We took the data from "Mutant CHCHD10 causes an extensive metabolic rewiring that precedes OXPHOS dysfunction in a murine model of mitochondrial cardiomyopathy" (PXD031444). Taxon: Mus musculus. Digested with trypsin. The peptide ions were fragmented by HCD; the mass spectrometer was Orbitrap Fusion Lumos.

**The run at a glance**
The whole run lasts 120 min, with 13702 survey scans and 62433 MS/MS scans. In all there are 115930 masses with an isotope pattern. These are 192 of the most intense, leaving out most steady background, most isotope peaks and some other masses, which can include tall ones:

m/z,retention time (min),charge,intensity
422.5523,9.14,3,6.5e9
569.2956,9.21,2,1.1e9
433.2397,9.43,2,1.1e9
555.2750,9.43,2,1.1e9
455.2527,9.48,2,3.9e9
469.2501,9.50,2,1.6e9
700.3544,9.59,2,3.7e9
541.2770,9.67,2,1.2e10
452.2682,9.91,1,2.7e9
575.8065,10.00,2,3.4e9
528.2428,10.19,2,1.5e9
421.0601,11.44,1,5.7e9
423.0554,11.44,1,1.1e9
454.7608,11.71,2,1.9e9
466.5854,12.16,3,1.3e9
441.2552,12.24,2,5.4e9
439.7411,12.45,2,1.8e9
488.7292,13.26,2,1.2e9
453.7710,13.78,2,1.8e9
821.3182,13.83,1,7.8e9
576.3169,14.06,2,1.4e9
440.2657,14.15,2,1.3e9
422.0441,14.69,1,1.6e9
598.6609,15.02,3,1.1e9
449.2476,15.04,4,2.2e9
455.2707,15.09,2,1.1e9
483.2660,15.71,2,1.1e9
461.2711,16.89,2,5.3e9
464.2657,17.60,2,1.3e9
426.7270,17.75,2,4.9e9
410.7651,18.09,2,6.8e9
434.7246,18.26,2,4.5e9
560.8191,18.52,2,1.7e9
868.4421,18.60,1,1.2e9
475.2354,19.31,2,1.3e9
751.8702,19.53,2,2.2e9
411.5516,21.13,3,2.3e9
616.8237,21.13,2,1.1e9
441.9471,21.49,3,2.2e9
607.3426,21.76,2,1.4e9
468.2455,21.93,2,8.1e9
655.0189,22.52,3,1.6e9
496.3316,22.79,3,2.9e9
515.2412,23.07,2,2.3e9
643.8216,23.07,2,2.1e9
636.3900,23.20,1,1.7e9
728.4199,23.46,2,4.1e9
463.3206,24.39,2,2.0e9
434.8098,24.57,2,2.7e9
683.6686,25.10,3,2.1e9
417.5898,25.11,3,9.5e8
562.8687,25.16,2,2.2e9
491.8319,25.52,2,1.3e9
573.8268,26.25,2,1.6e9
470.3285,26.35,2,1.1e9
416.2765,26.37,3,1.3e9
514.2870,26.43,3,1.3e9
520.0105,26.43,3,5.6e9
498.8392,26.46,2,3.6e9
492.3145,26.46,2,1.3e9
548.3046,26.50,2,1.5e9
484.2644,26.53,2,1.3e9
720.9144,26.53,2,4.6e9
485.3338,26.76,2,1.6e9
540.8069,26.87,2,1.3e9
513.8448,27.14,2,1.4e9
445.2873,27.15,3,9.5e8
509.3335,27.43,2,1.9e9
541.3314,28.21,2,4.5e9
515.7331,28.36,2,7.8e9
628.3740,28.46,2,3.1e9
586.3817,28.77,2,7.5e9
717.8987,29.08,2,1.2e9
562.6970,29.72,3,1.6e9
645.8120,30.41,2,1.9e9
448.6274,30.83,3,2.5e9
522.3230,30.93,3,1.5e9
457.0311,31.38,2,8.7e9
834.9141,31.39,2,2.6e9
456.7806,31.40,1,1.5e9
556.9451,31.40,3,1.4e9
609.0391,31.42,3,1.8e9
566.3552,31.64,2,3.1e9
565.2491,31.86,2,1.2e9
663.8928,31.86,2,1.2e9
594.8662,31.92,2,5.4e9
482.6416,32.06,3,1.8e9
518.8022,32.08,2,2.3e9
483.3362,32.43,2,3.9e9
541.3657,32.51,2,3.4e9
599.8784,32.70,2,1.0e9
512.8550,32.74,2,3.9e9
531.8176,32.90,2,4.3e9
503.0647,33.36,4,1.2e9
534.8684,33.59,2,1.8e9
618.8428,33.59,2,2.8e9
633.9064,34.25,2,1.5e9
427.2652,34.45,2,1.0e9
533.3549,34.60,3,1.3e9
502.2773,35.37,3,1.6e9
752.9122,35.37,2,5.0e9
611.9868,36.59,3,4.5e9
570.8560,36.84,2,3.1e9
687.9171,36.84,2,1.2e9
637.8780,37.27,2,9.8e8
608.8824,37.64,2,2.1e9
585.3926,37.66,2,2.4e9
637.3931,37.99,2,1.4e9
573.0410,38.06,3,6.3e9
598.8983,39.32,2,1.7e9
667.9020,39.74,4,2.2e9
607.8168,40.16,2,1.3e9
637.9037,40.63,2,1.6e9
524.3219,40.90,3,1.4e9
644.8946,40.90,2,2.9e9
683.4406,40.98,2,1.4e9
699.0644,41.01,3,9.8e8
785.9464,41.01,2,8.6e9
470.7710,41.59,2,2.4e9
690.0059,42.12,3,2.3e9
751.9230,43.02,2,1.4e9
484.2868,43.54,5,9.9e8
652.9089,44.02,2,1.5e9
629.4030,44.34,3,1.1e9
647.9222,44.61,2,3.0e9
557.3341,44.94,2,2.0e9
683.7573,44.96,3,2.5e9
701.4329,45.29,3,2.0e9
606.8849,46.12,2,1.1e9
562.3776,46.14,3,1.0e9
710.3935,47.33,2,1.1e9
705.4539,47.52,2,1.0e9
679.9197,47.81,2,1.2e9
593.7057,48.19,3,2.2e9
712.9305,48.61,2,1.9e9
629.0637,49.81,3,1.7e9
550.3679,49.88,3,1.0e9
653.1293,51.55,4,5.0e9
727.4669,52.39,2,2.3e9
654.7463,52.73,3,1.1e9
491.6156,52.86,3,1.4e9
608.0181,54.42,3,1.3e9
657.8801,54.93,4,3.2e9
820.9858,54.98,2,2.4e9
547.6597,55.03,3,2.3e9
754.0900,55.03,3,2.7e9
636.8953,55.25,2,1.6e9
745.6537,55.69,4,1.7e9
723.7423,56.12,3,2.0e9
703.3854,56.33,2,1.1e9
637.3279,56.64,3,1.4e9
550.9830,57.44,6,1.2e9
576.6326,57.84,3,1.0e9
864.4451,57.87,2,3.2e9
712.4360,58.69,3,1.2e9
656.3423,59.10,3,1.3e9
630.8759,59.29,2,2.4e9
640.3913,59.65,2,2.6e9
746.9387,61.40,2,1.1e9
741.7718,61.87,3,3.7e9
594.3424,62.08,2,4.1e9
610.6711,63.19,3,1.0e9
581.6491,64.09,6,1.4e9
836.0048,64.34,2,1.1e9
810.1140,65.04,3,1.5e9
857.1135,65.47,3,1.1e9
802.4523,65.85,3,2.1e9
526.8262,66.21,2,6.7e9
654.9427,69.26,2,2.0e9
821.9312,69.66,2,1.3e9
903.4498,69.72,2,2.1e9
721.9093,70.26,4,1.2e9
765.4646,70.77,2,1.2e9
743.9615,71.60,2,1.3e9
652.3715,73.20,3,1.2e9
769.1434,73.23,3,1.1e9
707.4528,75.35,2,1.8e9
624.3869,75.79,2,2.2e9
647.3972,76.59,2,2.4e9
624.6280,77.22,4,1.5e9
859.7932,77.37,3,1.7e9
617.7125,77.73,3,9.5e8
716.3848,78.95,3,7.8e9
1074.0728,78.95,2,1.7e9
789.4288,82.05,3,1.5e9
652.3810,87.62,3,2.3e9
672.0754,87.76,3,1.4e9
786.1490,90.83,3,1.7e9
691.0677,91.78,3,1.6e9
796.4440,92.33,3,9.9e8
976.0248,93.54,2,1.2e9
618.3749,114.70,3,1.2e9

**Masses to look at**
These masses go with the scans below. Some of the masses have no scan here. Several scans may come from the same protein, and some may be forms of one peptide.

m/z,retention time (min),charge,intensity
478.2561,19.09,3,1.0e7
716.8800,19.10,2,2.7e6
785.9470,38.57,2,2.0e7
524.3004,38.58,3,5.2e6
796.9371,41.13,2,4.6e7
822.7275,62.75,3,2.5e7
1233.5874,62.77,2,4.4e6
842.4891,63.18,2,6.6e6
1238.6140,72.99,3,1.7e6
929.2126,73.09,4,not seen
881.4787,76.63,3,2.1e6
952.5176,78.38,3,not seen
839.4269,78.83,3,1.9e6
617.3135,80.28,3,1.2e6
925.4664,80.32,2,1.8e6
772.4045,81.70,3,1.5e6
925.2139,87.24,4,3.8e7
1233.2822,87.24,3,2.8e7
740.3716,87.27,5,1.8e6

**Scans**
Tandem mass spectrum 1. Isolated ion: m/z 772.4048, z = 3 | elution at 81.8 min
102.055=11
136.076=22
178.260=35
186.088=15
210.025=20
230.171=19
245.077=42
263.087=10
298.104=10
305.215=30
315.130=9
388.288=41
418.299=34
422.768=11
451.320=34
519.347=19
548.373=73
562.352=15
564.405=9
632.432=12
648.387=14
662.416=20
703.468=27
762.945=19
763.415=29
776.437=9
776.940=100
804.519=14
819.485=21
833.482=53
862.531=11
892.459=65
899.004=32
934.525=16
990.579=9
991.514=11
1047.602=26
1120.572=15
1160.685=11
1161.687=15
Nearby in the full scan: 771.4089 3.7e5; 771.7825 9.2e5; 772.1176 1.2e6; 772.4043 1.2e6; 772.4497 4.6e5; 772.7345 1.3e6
Suggested sequence: (+304.21)-LTEDEVEK(+304.21)LMAGQED
Match confidence: 0.99
Runners-up: none close
Protein: Myosin light chain 3 (Myl3, P09542)
Identified fragments: Imm-E at 102.06, int. GQ at 186.09, y2-H2O at 245.08, y2 at 263.09, intact tag at 305.22, int. GQE at 315.13, b1 at 418.30, b2 at 519.35, int. EK(+304.21) at 562.35, b3 at 648.39, b4 at 763.42, b8^2 at 776.94, b9^2 at 833.48, b5 at 892.46, b10^2 at 899.00, b11^2 at 934.53, b7 at 1120.57

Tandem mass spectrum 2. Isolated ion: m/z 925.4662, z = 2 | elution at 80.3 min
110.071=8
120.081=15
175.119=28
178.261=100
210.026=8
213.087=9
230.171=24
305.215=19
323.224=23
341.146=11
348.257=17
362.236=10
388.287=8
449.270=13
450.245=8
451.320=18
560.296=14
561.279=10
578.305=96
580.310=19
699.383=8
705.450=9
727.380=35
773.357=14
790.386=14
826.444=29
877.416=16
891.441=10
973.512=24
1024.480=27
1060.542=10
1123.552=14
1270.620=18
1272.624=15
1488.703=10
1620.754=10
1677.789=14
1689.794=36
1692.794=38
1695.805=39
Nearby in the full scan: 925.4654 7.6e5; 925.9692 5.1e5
Suggested sequence: (+304.21)-GSMFVFSPDQFQR
Match confidence: 0.99
Runners-up: none close
Protein: Protein-L-histidine N-pros-methyltransferase (Mettl9, Q9EPL4)
Identified fragments: Imm-F at 120.08, y1 at 175.12, int. PD at 213.09, intact tag at 305.22, int. PDQ at 341.15, b1 at 362.24, b2 at 449.27, y3 at 450.25, y4-H2O at 560.30, y4-NH3 at 561.28, y4 at 578.31, b3 at 580.31, a4 at 699.38, b4 at 727.38, y6-NH3 at 773.36, y6 at 790.39, b5 at 826.44, y7 at 877.42, b6 at 973.51, y8 at 1024.48, b7 at 1060.54, y9 at 1123.55, y10 at 1270.62, b9 at 1272.62, y12 at 1488.70

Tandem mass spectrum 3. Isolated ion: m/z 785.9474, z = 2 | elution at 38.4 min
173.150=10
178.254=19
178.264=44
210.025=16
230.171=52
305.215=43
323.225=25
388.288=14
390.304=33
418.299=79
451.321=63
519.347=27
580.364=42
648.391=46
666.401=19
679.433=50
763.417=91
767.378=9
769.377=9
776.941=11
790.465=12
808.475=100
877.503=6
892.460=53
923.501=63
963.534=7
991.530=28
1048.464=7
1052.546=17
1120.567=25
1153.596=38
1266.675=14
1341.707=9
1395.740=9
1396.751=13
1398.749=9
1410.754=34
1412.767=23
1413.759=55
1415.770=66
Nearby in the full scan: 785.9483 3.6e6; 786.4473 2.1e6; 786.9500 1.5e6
Relative to scan 1, this peptide measures about 744.31 Da lighter. Shared peaks include scan 1's b1, b2, b3, b4, b5 and b7.
Suggested sequence: (+304.21)-LTEDEVEK(+304.21)
Match confidence: 0.99
Runners-up: none close
Protein: Myosin light chain 3 (Myl3, P09542)
Identified fragments: intact tag at 305.22, a1 at 390.30, b1 at 418.30, y1 at 451.32, b2 at 519.35, y2 at 580.36, b3 at 648.39, y3 at 679.43, b4 at 763.42, p-H2O^2 at 776.94, y4-H2O at 790.47, y4 at 808.48, b5 at 892.46, y5 at 923.50, a6 at 963.53, b6 at 991.53, y6 at 1052.55, b7 at 1120.57, y7 at 1153.60

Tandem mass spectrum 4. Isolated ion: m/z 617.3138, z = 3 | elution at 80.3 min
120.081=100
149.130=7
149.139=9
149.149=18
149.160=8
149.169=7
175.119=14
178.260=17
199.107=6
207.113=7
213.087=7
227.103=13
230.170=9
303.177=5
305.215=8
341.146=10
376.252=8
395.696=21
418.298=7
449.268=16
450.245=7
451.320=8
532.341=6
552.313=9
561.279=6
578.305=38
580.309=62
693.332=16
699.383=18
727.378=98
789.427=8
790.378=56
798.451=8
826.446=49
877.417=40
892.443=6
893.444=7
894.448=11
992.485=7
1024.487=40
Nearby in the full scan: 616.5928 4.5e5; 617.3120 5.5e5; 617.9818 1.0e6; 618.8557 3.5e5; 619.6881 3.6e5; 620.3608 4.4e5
Same neutral mass as scan 2, in a different charge state and at about the same time. The peaks in common include that scan's b4, b5, y1, y3, y4, y6, y7 and y8.
Suggested sequence: (+304.21)-GSMFVFSPDQFQR
Match confidence: 0.99
Runners-up: none close
Protein: Protein-L-histidine N-pros-methyltransferase (Mettl9, Q9EPL4)
Identified fragments: Imm-F at 120.08, y1 at 175.12, int. PD at 213.09, y2 at 303.18, intact tag at 305.22, int. PDQ at 341.15, y6^2 at 395.70, b2 at 449.27, y3 at 450.25, a3 at 552.31, y4-NH3 at 561.28, y4 at 578.31, b3 at 580.31, y5 at 693.33, a4 at 699.38, b4 at 727.38, y6 at 790.38, a5 at 798.45, b5 at 826.45, y7 at 877.42, y8 at 1024.49

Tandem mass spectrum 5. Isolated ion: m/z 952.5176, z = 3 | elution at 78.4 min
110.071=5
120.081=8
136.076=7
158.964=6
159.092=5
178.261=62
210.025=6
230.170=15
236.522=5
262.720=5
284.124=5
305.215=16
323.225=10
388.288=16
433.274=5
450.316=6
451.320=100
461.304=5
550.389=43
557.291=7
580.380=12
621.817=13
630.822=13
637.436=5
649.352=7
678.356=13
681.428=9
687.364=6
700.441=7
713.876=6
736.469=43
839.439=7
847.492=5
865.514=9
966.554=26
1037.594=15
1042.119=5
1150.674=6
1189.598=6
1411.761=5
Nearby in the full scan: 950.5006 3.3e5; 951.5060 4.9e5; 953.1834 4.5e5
Suggested sequence: FK(+304.21)TFGC(+57.02)GSAIASSSLATEWVK(+304.21)
Match confidence: 0.99
Runners-up: none close
Protein: Iron-sulfur cluster assembly enzyme ISCU (Iscu, Q9D7P6)
Identified fragments: Imm-F at 120.08, Imm-W at 159.09, intact tag at 305.22, y1 at 451.32, y2 at 550.39, b2 at 580.38, b9-H2O^2 at 621.82, b9^2 at 630.82, b10-H2O^2 at 678.36, b3 at 681.43, b10^2 at 687.36, b11-H2O^2 at 713.88, y3 at 736.47, y4-H2O at 847.49, y4 at 865.51, y5 at 966.55, y6 at 1037.59, y7 at 1150.67, b8 at 1189.60, y10 at 1411.76

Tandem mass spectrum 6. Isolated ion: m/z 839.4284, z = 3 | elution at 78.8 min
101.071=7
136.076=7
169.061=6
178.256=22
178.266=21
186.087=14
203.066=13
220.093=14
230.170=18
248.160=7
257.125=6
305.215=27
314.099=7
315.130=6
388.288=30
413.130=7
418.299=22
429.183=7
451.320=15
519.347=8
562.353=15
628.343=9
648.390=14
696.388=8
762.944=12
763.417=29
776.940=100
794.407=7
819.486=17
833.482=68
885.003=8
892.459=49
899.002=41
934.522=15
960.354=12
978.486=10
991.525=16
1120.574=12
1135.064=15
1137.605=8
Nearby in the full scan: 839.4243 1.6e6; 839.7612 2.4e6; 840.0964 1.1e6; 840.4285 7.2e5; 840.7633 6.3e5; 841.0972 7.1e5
Relative to scan 1, this peptide measures about 201.07 Da heavier. The peaks in common include scan 1's b3, b4, b5, b7, b8^2, b9^2, b10^2 and b11^2.
Suggested sequence: (+304.21)-LTEDEVEK(+304.21)LMAGQEDSN
Match confidence: 0.99
Runners-up: none close
Protein: Myosin light chain 3 (Myl3, P09542)
Identified fragments: Imm-Q at 101.07, int. GQ at 186.09, y2-NH3 at 203.07, y2 at 220.09, int. AGQ at 257.13, intact tag at 305.22, int. GQE at 315.13, b1 at 418.30, b2 at 519.35, int. EK(+304.21) at 562.35, b3 at 648.39, b4 at 763.42, b8^2 at 776.94, b9^2 at 833.48, b5 at 892.46, b10^2 at 899.00, b11^2 at 934.52, b6 at 991.53, b7 at 1120.57

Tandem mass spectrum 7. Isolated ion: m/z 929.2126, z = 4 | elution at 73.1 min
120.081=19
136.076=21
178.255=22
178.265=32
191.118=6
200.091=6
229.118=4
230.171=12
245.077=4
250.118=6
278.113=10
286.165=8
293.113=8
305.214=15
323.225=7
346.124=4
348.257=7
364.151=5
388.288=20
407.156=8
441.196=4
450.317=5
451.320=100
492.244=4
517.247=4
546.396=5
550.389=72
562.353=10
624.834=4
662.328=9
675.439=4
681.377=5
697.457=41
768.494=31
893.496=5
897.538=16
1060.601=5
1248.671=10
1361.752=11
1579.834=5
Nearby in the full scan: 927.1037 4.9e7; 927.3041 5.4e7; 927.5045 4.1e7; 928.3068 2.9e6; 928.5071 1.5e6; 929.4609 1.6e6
Suggested sequence: LTEDEVEK(+304.21)LM(+15.99)AGQEDSNGC(+57.02)INYEAFVK(+304.21)
Match confidence: 0.90
Runners-up: none close
Protein: Myosin light chain 3 (Myl3, P09542)
Identified fragments: Imm-F at 120.08, Imm-Y at 136.08, int. EV at 229.12, int. ED at 245.08, int. NY-CO at 250.12, int. NY at 278.11, int. YE at 293.11, intact tag at 305.21, int. TED at 346.12, int. YEA at 364.15, int. NYE at 407.16, b4-H2O at 441.20, y1 at 451.32, int. K(+304.21)L at 546.40, y2 at 550.39, int. EK(+304.21) at 562.35, b8^2 at 624.83, int. EK(+304.21)L at 675.44, b9^2 at 681.38, y3 at 697.46, y4 at 768.49, y5 at 897.54, y6 at 1060.60, b8 at 1248.67, b9 at 1361.75, b11 at 1579.83

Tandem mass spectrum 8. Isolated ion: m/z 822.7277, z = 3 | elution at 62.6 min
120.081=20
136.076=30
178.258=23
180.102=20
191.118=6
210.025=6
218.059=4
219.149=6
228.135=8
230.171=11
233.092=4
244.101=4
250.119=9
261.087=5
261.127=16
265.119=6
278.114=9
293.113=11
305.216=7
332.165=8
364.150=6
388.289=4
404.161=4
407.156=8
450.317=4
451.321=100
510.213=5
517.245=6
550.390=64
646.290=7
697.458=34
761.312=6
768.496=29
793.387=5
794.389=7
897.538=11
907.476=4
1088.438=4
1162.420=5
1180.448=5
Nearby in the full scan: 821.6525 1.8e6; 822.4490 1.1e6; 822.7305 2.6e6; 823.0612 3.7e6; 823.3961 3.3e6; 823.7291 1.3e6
Compared with scan 7, the neutral mass is about 1247.66 Da lighter. Recurring here: scan 7's y1, y2, y3, y4 and y5. Shifted by that mass: scan 7's b11 to 332.17 (b3 here).
Suggested sequence: LM(+15.99)AGQEDSNGC(+57.02)INYEAFVK(+304.21)
Match confidence: 0.99
Runners-up: none close
Protein: Myosin light chain 3 (Myl3, P09542)
Identified fragments: Imm-F at 120.08, Imm-Y at 136.08, int. GC(+57.02) at 218.06, int. IN at 228.14, int. NY-CO at 250.12, b2 at 261.13, int. YE-CO at 265.12, int. NY at 278.11, int. YE at 293.11, intact tag at 305.22, b3 at 332.17, int. YEA at 364.15, int. M(+15.99)AGQ at 404.16, int. NYE at 407.16, y1 at 451.32, b5 at 517.25, y2 at 550.39, b6 at 646.29, y3 at 697.46, b7 at 761.31, y4 at 768.50, y5 at 897.54, b11-NH3 at 1162.42

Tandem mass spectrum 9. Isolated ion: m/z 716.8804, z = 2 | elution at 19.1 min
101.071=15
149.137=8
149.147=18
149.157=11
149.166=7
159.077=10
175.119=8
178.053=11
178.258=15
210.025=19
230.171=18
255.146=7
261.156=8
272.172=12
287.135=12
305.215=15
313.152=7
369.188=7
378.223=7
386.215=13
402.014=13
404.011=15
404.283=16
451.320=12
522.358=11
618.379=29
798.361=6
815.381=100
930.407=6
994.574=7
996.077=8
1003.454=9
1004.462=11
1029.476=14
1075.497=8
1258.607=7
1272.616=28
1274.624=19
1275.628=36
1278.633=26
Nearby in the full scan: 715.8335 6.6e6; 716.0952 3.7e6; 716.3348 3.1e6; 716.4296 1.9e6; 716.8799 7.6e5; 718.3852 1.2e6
Suggested sequence: (+304.21)-VVDHYENPR
Match confidence: 0.99
Runners-up: none close
Protein: Iron-sulfur cluster assembly enzyme ISCU (Iscu, Q9D7P6)
Identified fragments: y1 at 175.12, y2-NH3 at 255.15, y2 at 272.17, intact tag at 305.22, y3-NH3 at 369.19, b4^2 at 378.22, y3 at 386.22, b1 at 404.28, b3 at 618.38, y6-NH3 at 798.36, y6 at 815.38, y7 at 930.41, y8 at 1029.48

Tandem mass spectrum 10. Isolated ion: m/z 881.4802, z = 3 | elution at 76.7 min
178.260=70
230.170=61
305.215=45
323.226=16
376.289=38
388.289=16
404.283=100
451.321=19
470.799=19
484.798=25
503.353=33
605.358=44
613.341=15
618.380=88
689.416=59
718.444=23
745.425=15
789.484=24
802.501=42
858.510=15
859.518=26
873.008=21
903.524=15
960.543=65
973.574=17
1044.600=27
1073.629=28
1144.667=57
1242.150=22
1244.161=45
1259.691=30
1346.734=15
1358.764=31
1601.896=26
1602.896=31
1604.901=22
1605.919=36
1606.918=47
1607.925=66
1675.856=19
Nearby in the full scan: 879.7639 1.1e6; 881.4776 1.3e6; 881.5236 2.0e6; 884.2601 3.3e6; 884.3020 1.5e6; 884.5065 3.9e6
Suggested sequence: (+304.21)-K(+304.21)AC(+57.02)PC(+57.02)ASSSQVLQELLSR
Match confidence: 0.90
Runners-up: none close
Protein: Tenascin-R (Tnr, Q8BYI9)
Identified fragments: intact tag at 305.22, b3^2 at 484.80, b5^2 at 613.34, y6 at 745.43, y7 at 858.51, y11 at 1259.69, y12 at 1346.73

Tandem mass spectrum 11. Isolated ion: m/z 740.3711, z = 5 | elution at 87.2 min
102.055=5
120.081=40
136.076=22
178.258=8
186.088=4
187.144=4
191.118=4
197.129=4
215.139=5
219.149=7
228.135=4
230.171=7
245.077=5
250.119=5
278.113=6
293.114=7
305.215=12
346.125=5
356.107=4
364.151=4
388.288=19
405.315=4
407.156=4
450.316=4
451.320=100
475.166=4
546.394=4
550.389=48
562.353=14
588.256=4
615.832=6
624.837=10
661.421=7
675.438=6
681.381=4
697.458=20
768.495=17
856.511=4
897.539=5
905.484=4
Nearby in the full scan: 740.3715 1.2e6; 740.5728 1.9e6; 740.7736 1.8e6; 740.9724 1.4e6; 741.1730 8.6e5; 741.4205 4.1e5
Relative to scan 7, the neutral mass is about 16.00 Da lighter. Recurring here: scan 7's b8^2, b9^2, y1, y2, y3, y4 and y5.
Suggested sequence: LTEDEVEK(+304.21)LMAGQEDSNGC(+57.02)INYEAFVK(+304.21)
Match confidence: 0.90
Runners-up: none close
Protein: Myosin light chain 3 (Myl3, P09542)
Identified fragments: Imm-E at 102.06, Imm-F at 120.08, Imm-Y at 136.08, int. GQ at 186.09, a2 at 187.14, b2-H2O at 197.13, b2 at 215.14, int. IN at 228.14, int. ED at 245.08, int. NY-CO at 250.12, int. NY at 278.11, int. YE at 293.11, intact tag at 305.22, int. TED at 346.13, int. YEA at 364.15, int. NYE at 407.16, y1 at 451.32, int. TEDE at 475.17, int. K(+304.21)L at 546.39, y2 at 550.39, int. EK(+304.21) at 562.35, b5 at 588.26, b8-H2O^2 at 615.83, b8^2 at 624.84, int. VEK(+304.21) at 661.42, int. EK(+304.21)L at 675.44, b9^2 at 681.38, y3 at 697.46, y4 at 768.50, y5 at 897.54

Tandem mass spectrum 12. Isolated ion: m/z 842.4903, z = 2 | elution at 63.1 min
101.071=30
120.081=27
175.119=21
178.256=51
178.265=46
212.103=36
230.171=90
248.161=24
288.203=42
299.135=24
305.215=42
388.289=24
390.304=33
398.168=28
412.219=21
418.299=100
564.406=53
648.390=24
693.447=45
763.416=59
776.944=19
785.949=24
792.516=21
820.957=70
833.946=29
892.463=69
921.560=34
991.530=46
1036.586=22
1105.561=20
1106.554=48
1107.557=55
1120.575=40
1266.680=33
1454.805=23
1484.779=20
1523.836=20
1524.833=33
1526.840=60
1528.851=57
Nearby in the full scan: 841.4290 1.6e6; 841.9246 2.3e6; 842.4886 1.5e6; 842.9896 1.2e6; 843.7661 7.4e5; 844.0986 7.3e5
Relative to scan 3, this peptide measures about 113.09 Da heavier. Shared peaks include that scan's b1, b3, b4, b5, b6 and b7. Shifted by that mass: that scan's y1 to 564.41 (y2 here), y2 to 693.45 (y3 here), y3 to 792.52 (y4 here), y4 to 921.56 (y5 here), y5 to 1036.59 (y6 here).
Suggested sequence: (+304.21)-LTEDEVEK(+304.21)L
Match confidence: 0.99
Runners-up: none close
Protein: Myosin light chain 3 (Myl3, P09542)
Identified fragments: intact tag at 305.22, a1 at 390.30, b1 at 418.30, y2 at 564.41, b3 at 648.39, y3 at 693.45, b4 at 763.42, b8^2 at 776.94, y4 at 792.52, b5 at 892.46, y5 at 921.56, b6 at 991.53, y6 at 1036.59, b7 at 1120.58, y8 at 1266.68

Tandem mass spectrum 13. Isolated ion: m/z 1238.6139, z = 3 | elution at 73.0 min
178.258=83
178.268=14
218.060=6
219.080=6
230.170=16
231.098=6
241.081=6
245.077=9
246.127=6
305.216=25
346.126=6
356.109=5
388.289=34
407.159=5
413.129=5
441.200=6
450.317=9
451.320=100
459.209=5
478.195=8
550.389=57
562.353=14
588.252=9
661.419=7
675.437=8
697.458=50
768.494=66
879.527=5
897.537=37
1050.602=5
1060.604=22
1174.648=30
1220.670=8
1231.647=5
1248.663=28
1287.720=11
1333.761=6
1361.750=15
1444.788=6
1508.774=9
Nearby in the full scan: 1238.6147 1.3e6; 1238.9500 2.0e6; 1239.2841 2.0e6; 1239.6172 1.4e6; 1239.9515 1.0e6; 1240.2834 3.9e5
The same neutral mass as scan 7, at another charge and at about the same time. Shared peaks include that scan's b8, b9, y1, y2, y3, y4, y5 and y6.
Suggested sequence: LTEDEVEK(+304.21)LM(+15.99)AGQEDSNGC(+57.02)INYEAFVK(+304.21)
Match confidence: 0.99
Runners-up: none close
Protein: Myosin light chain 3 (Myl3, P09542)
Identified fragments: int. GC(+57.02) at 218.06, int. M(+15.99)A at 219.08, int. TE at 231.10, int. ED at 245.08, intact tag at 305.22, int. TED at 346.13, int. NYE at 407.16, b4-H2O at 441.20, y1 at 451.32, b4 at 459.21, int. NYEA at 478.20, y2 at 550.39, int. EK(+304.21) at 562.35, b5 at 588.25, int. VEK(+304.21) at 661.42, int. EK(+304.21)L at 675.44, y3 at 697.46, y4 at 768.49, y5-H2O at 879.53, y5 at 897.54, y6 at 1060.60, y7 at 1174.65, a8 at 1220.67, b8-NH3 at 1231.65, b8 at 1248.66, y8 at 1287.72, a9 at 1333.76, b9 at 1361.75, b10-CH4SO at 1444.79, b10 at 1508.77

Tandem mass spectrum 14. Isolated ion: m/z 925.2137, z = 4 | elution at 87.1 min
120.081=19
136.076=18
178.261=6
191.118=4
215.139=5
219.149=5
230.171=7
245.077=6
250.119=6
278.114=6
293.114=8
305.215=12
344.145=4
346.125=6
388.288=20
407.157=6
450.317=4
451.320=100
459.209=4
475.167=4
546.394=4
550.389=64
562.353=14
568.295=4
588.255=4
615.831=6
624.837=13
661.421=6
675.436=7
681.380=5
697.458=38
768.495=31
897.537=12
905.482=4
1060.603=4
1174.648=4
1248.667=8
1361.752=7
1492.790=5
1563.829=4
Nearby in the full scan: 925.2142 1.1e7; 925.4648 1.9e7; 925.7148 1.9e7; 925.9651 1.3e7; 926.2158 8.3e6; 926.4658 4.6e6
The same neutral mass as scan 11, in a different charge state and at about the same time. The peaks in common include that scan's b5, b8^2, b9^2, y1, y2, y3, y4 and y5.
Suggested sequence: LTEDEVEK(+304.21)LMAGQEDSNGC(+57.02)INYEAFVK(+304.21)
Match confidence: 0.99
Runners-up: none close
Protein: Myosin light chain 3 (Myl3, P09542)
Identified fragments: Imm-F at 120.08, Imm-Y at 136.08, b2 at 215.14, int. ED at 245.08, int. NY-CO at 250.12, int. NY at 278.11, int. YE at 293.11, intact tag at 305.22, int. DEV at 344.15, int. TED at 346.13, int. NYE at 407.16, y1 at 451.32, b4 at 459.21, int. TEDE at 475.17, int. K(+304.21)L at 546.39, y2 at 550.39, int. EK(+304.21) at 562.35, b5 at 588.26, b8-H2O^2 at 615.83, b8^2 at 624.84, int. VEK(+304.21) at 661.42, int. EK(+304.21)L at 675.44, b9^2 at 681.38, y3 at 697.46, y4 at 768.50, y5 at 897.54, y6 at 1060.60, y7 at 1174.65, b8 at 1248.67, b9 at 1361.75, b10 at 1492.79, b11 at 1563.83

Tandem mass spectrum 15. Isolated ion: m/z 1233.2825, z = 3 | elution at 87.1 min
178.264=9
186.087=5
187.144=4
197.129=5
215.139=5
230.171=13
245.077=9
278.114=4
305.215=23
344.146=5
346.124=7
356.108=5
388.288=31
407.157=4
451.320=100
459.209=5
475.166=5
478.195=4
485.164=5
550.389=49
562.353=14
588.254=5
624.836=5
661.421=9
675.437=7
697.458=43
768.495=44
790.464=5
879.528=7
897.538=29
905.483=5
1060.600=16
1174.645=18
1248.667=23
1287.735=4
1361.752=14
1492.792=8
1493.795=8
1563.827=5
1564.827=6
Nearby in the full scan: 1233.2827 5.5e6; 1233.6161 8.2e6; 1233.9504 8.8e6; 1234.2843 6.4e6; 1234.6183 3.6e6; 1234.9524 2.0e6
The same neutral mass as scan 14, in a different charge state and at about the same time. Shared peaks include that scan's b11, y1, y2, y3, y4, y5, y6 and y7.
Suggested sequence: LTEDEVEK(+304.21)LMAGQEDSNGC(+57.02)INYEAFVK(+304.21)
Match confidence: 0.99
Runners-up: none close
Protein: Myosin light chain 3 (Myl3, P09542)
Identified fragments: int. GQ at 186.09, a2 at 187.14, b2-H2O at 197.13, b2 at 215.14, int. ED at 245.08, int. NY at 278.11, intact tag at 305.22, int. DEV at 344.15, int. TED at 346.12, int. NYE at 407.16, y1 at 451.32, b4 at 459.21, int. TEDE at 475.17, int. NYEA at 478.20, y2 at 550.39, int. EK(+304.21) at 562.35, b5 at 588.25, b8^2 at 624.84, int. VEK(+304.21) at 661.42, int. EK(+304.21)L at 675.44, y3 at 697.46, y4 at 768.50, int. EVEK(+304.21) at 790.46, y5-H2O at 879.53, y5 at 897.54, y6 at 1060.60, y7 at 1174.65, b8 at 1248.67, y8 at 1287.74, b9 at 1361.75, b10 at 1492.79, b10+i at 1493.80, b11 at 1563.83, b11+i at 1564.83

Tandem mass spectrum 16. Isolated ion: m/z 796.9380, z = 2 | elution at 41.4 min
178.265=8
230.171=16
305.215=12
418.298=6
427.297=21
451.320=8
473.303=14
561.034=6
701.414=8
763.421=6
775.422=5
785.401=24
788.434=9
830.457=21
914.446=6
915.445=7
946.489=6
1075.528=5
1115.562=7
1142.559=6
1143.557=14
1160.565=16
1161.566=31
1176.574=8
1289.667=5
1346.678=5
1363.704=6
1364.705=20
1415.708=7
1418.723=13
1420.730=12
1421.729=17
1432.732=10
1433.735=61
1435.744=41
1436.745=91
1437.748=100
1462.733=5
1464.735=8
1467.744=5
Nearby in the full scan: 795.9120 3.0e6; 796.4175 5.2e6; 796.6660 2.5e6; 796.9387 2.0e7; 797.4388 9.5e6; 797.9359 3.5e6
Suggested sequence: (+304.21)-LTEDEVEK(+304.21) with a sodium ion in place of a proton (+21.982 Da); the site is not settled
Match confidence: 0.40
Runners-up: none close
Protein: Myosin light chain 3 (Myl3, P09542), if the peptide is right
Identified fragments: intact tag at 305.22, b1 at 418.30, y1 at 451.32, b4 at 763.42, p-NH3^2 at 788.43, y4 at 830.46, b5 at 914.45, b7 at 1142.56

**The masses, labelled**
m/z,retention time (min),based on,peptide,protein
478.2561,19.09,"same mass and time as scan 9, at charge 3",(+304.21)-VVDHYENPR,Iscu
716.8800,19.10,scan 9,(+304.21)-VVDHYENPR,Iscu
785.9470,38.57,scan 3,(+304.21)-LTEDEVEK(+304.21),Myl3
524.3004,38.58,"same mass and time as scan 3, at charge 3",(+304.21)-LTEDEVEK(+304.21),Myl3
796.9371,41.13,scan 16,(+304.21)-LTEDEVEK(+304.21) with a sodium ion in place of a proton (+21.982 Da) (unlocalised) (only a guess),"Myl3, if the peptide is right"
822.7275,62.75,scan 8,LM(+15.99)AGQEDSNGC(+57.02)INYEAFVK(+304.21),Myl3
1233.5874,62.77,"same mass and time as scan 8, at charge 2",LM(+15.99)AGQEDSNGC(+57.02)INYEAFVK(+304.21),Myl3
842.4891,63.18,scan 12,(+304.21)-LTEDEVEK(+304.21)L,Myl3
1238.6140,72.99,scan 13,LTEDEVEK(+304.21)LM(+15.99)AGQEDSNGC(+57.02)INYEAFVK(+304.21),Myl3
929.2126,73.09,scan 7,LTEDEVEK(+304.21)LM(+15.99)AGQEDSNGC(+57.02)INYEAFVK(+304.21),Myl3
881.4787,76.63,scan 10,(+304.21)-K(+304.21)AC(+57.02)PC(+57.02)ASSSQVLQELLSR,Tnr
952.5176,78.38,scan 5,FK(+304.21)TFGC(+57.02)GSAIASSSLATEWVK(+304.21),Iscu
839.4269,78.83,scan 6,(+304.21)-LTEDEVEK(+304.21)LMAGQEDSN,Myl3
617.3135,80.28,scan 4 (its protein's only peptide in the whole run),(+304.21)-GSMFVFSPDQFQR,Mettl9 (rests on one peptide)
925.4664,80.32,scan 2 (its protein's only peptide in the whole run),(+304.21)-GSMFVFSPDQFQR,Mettl9 (rests on one peptide)
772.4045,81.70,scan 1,(+304.21)-LTEDEVEK(+304.21)LMAGQED,Myl3
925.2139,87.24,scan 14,LTEDEVEK(+304.21)LMAGQEDSNGC(+57.02)INYEAFVK(+304.21),Myl3
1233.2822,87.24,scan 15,LTEDEVEK(+304.21)LMAGQEDSNGC(+57.02)INYEAFVK(+304.21),Myl3
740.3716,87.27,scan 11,LTEDEVEK(+304.21)LMAGQEDSNGC(+57.02)INYEAFVK(+304.21),Myl3

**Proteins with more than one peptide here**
- Scans 1, 3, 6, 7, 8, 11, 12, 13, 14 and 15: 6 peptides of Myosin light chain 3 (Myl3, P09542). These scans cover residues 173-199 of its 204 residues. Scan 16 may belong here too.
- Scans 5 and 9: 2 peptides of Iron-sulfur cluster assembly enzyme ISCU (Iscu, Q9D7P6). These scans cover residues 40-48 and 91-111 of its 168 residues.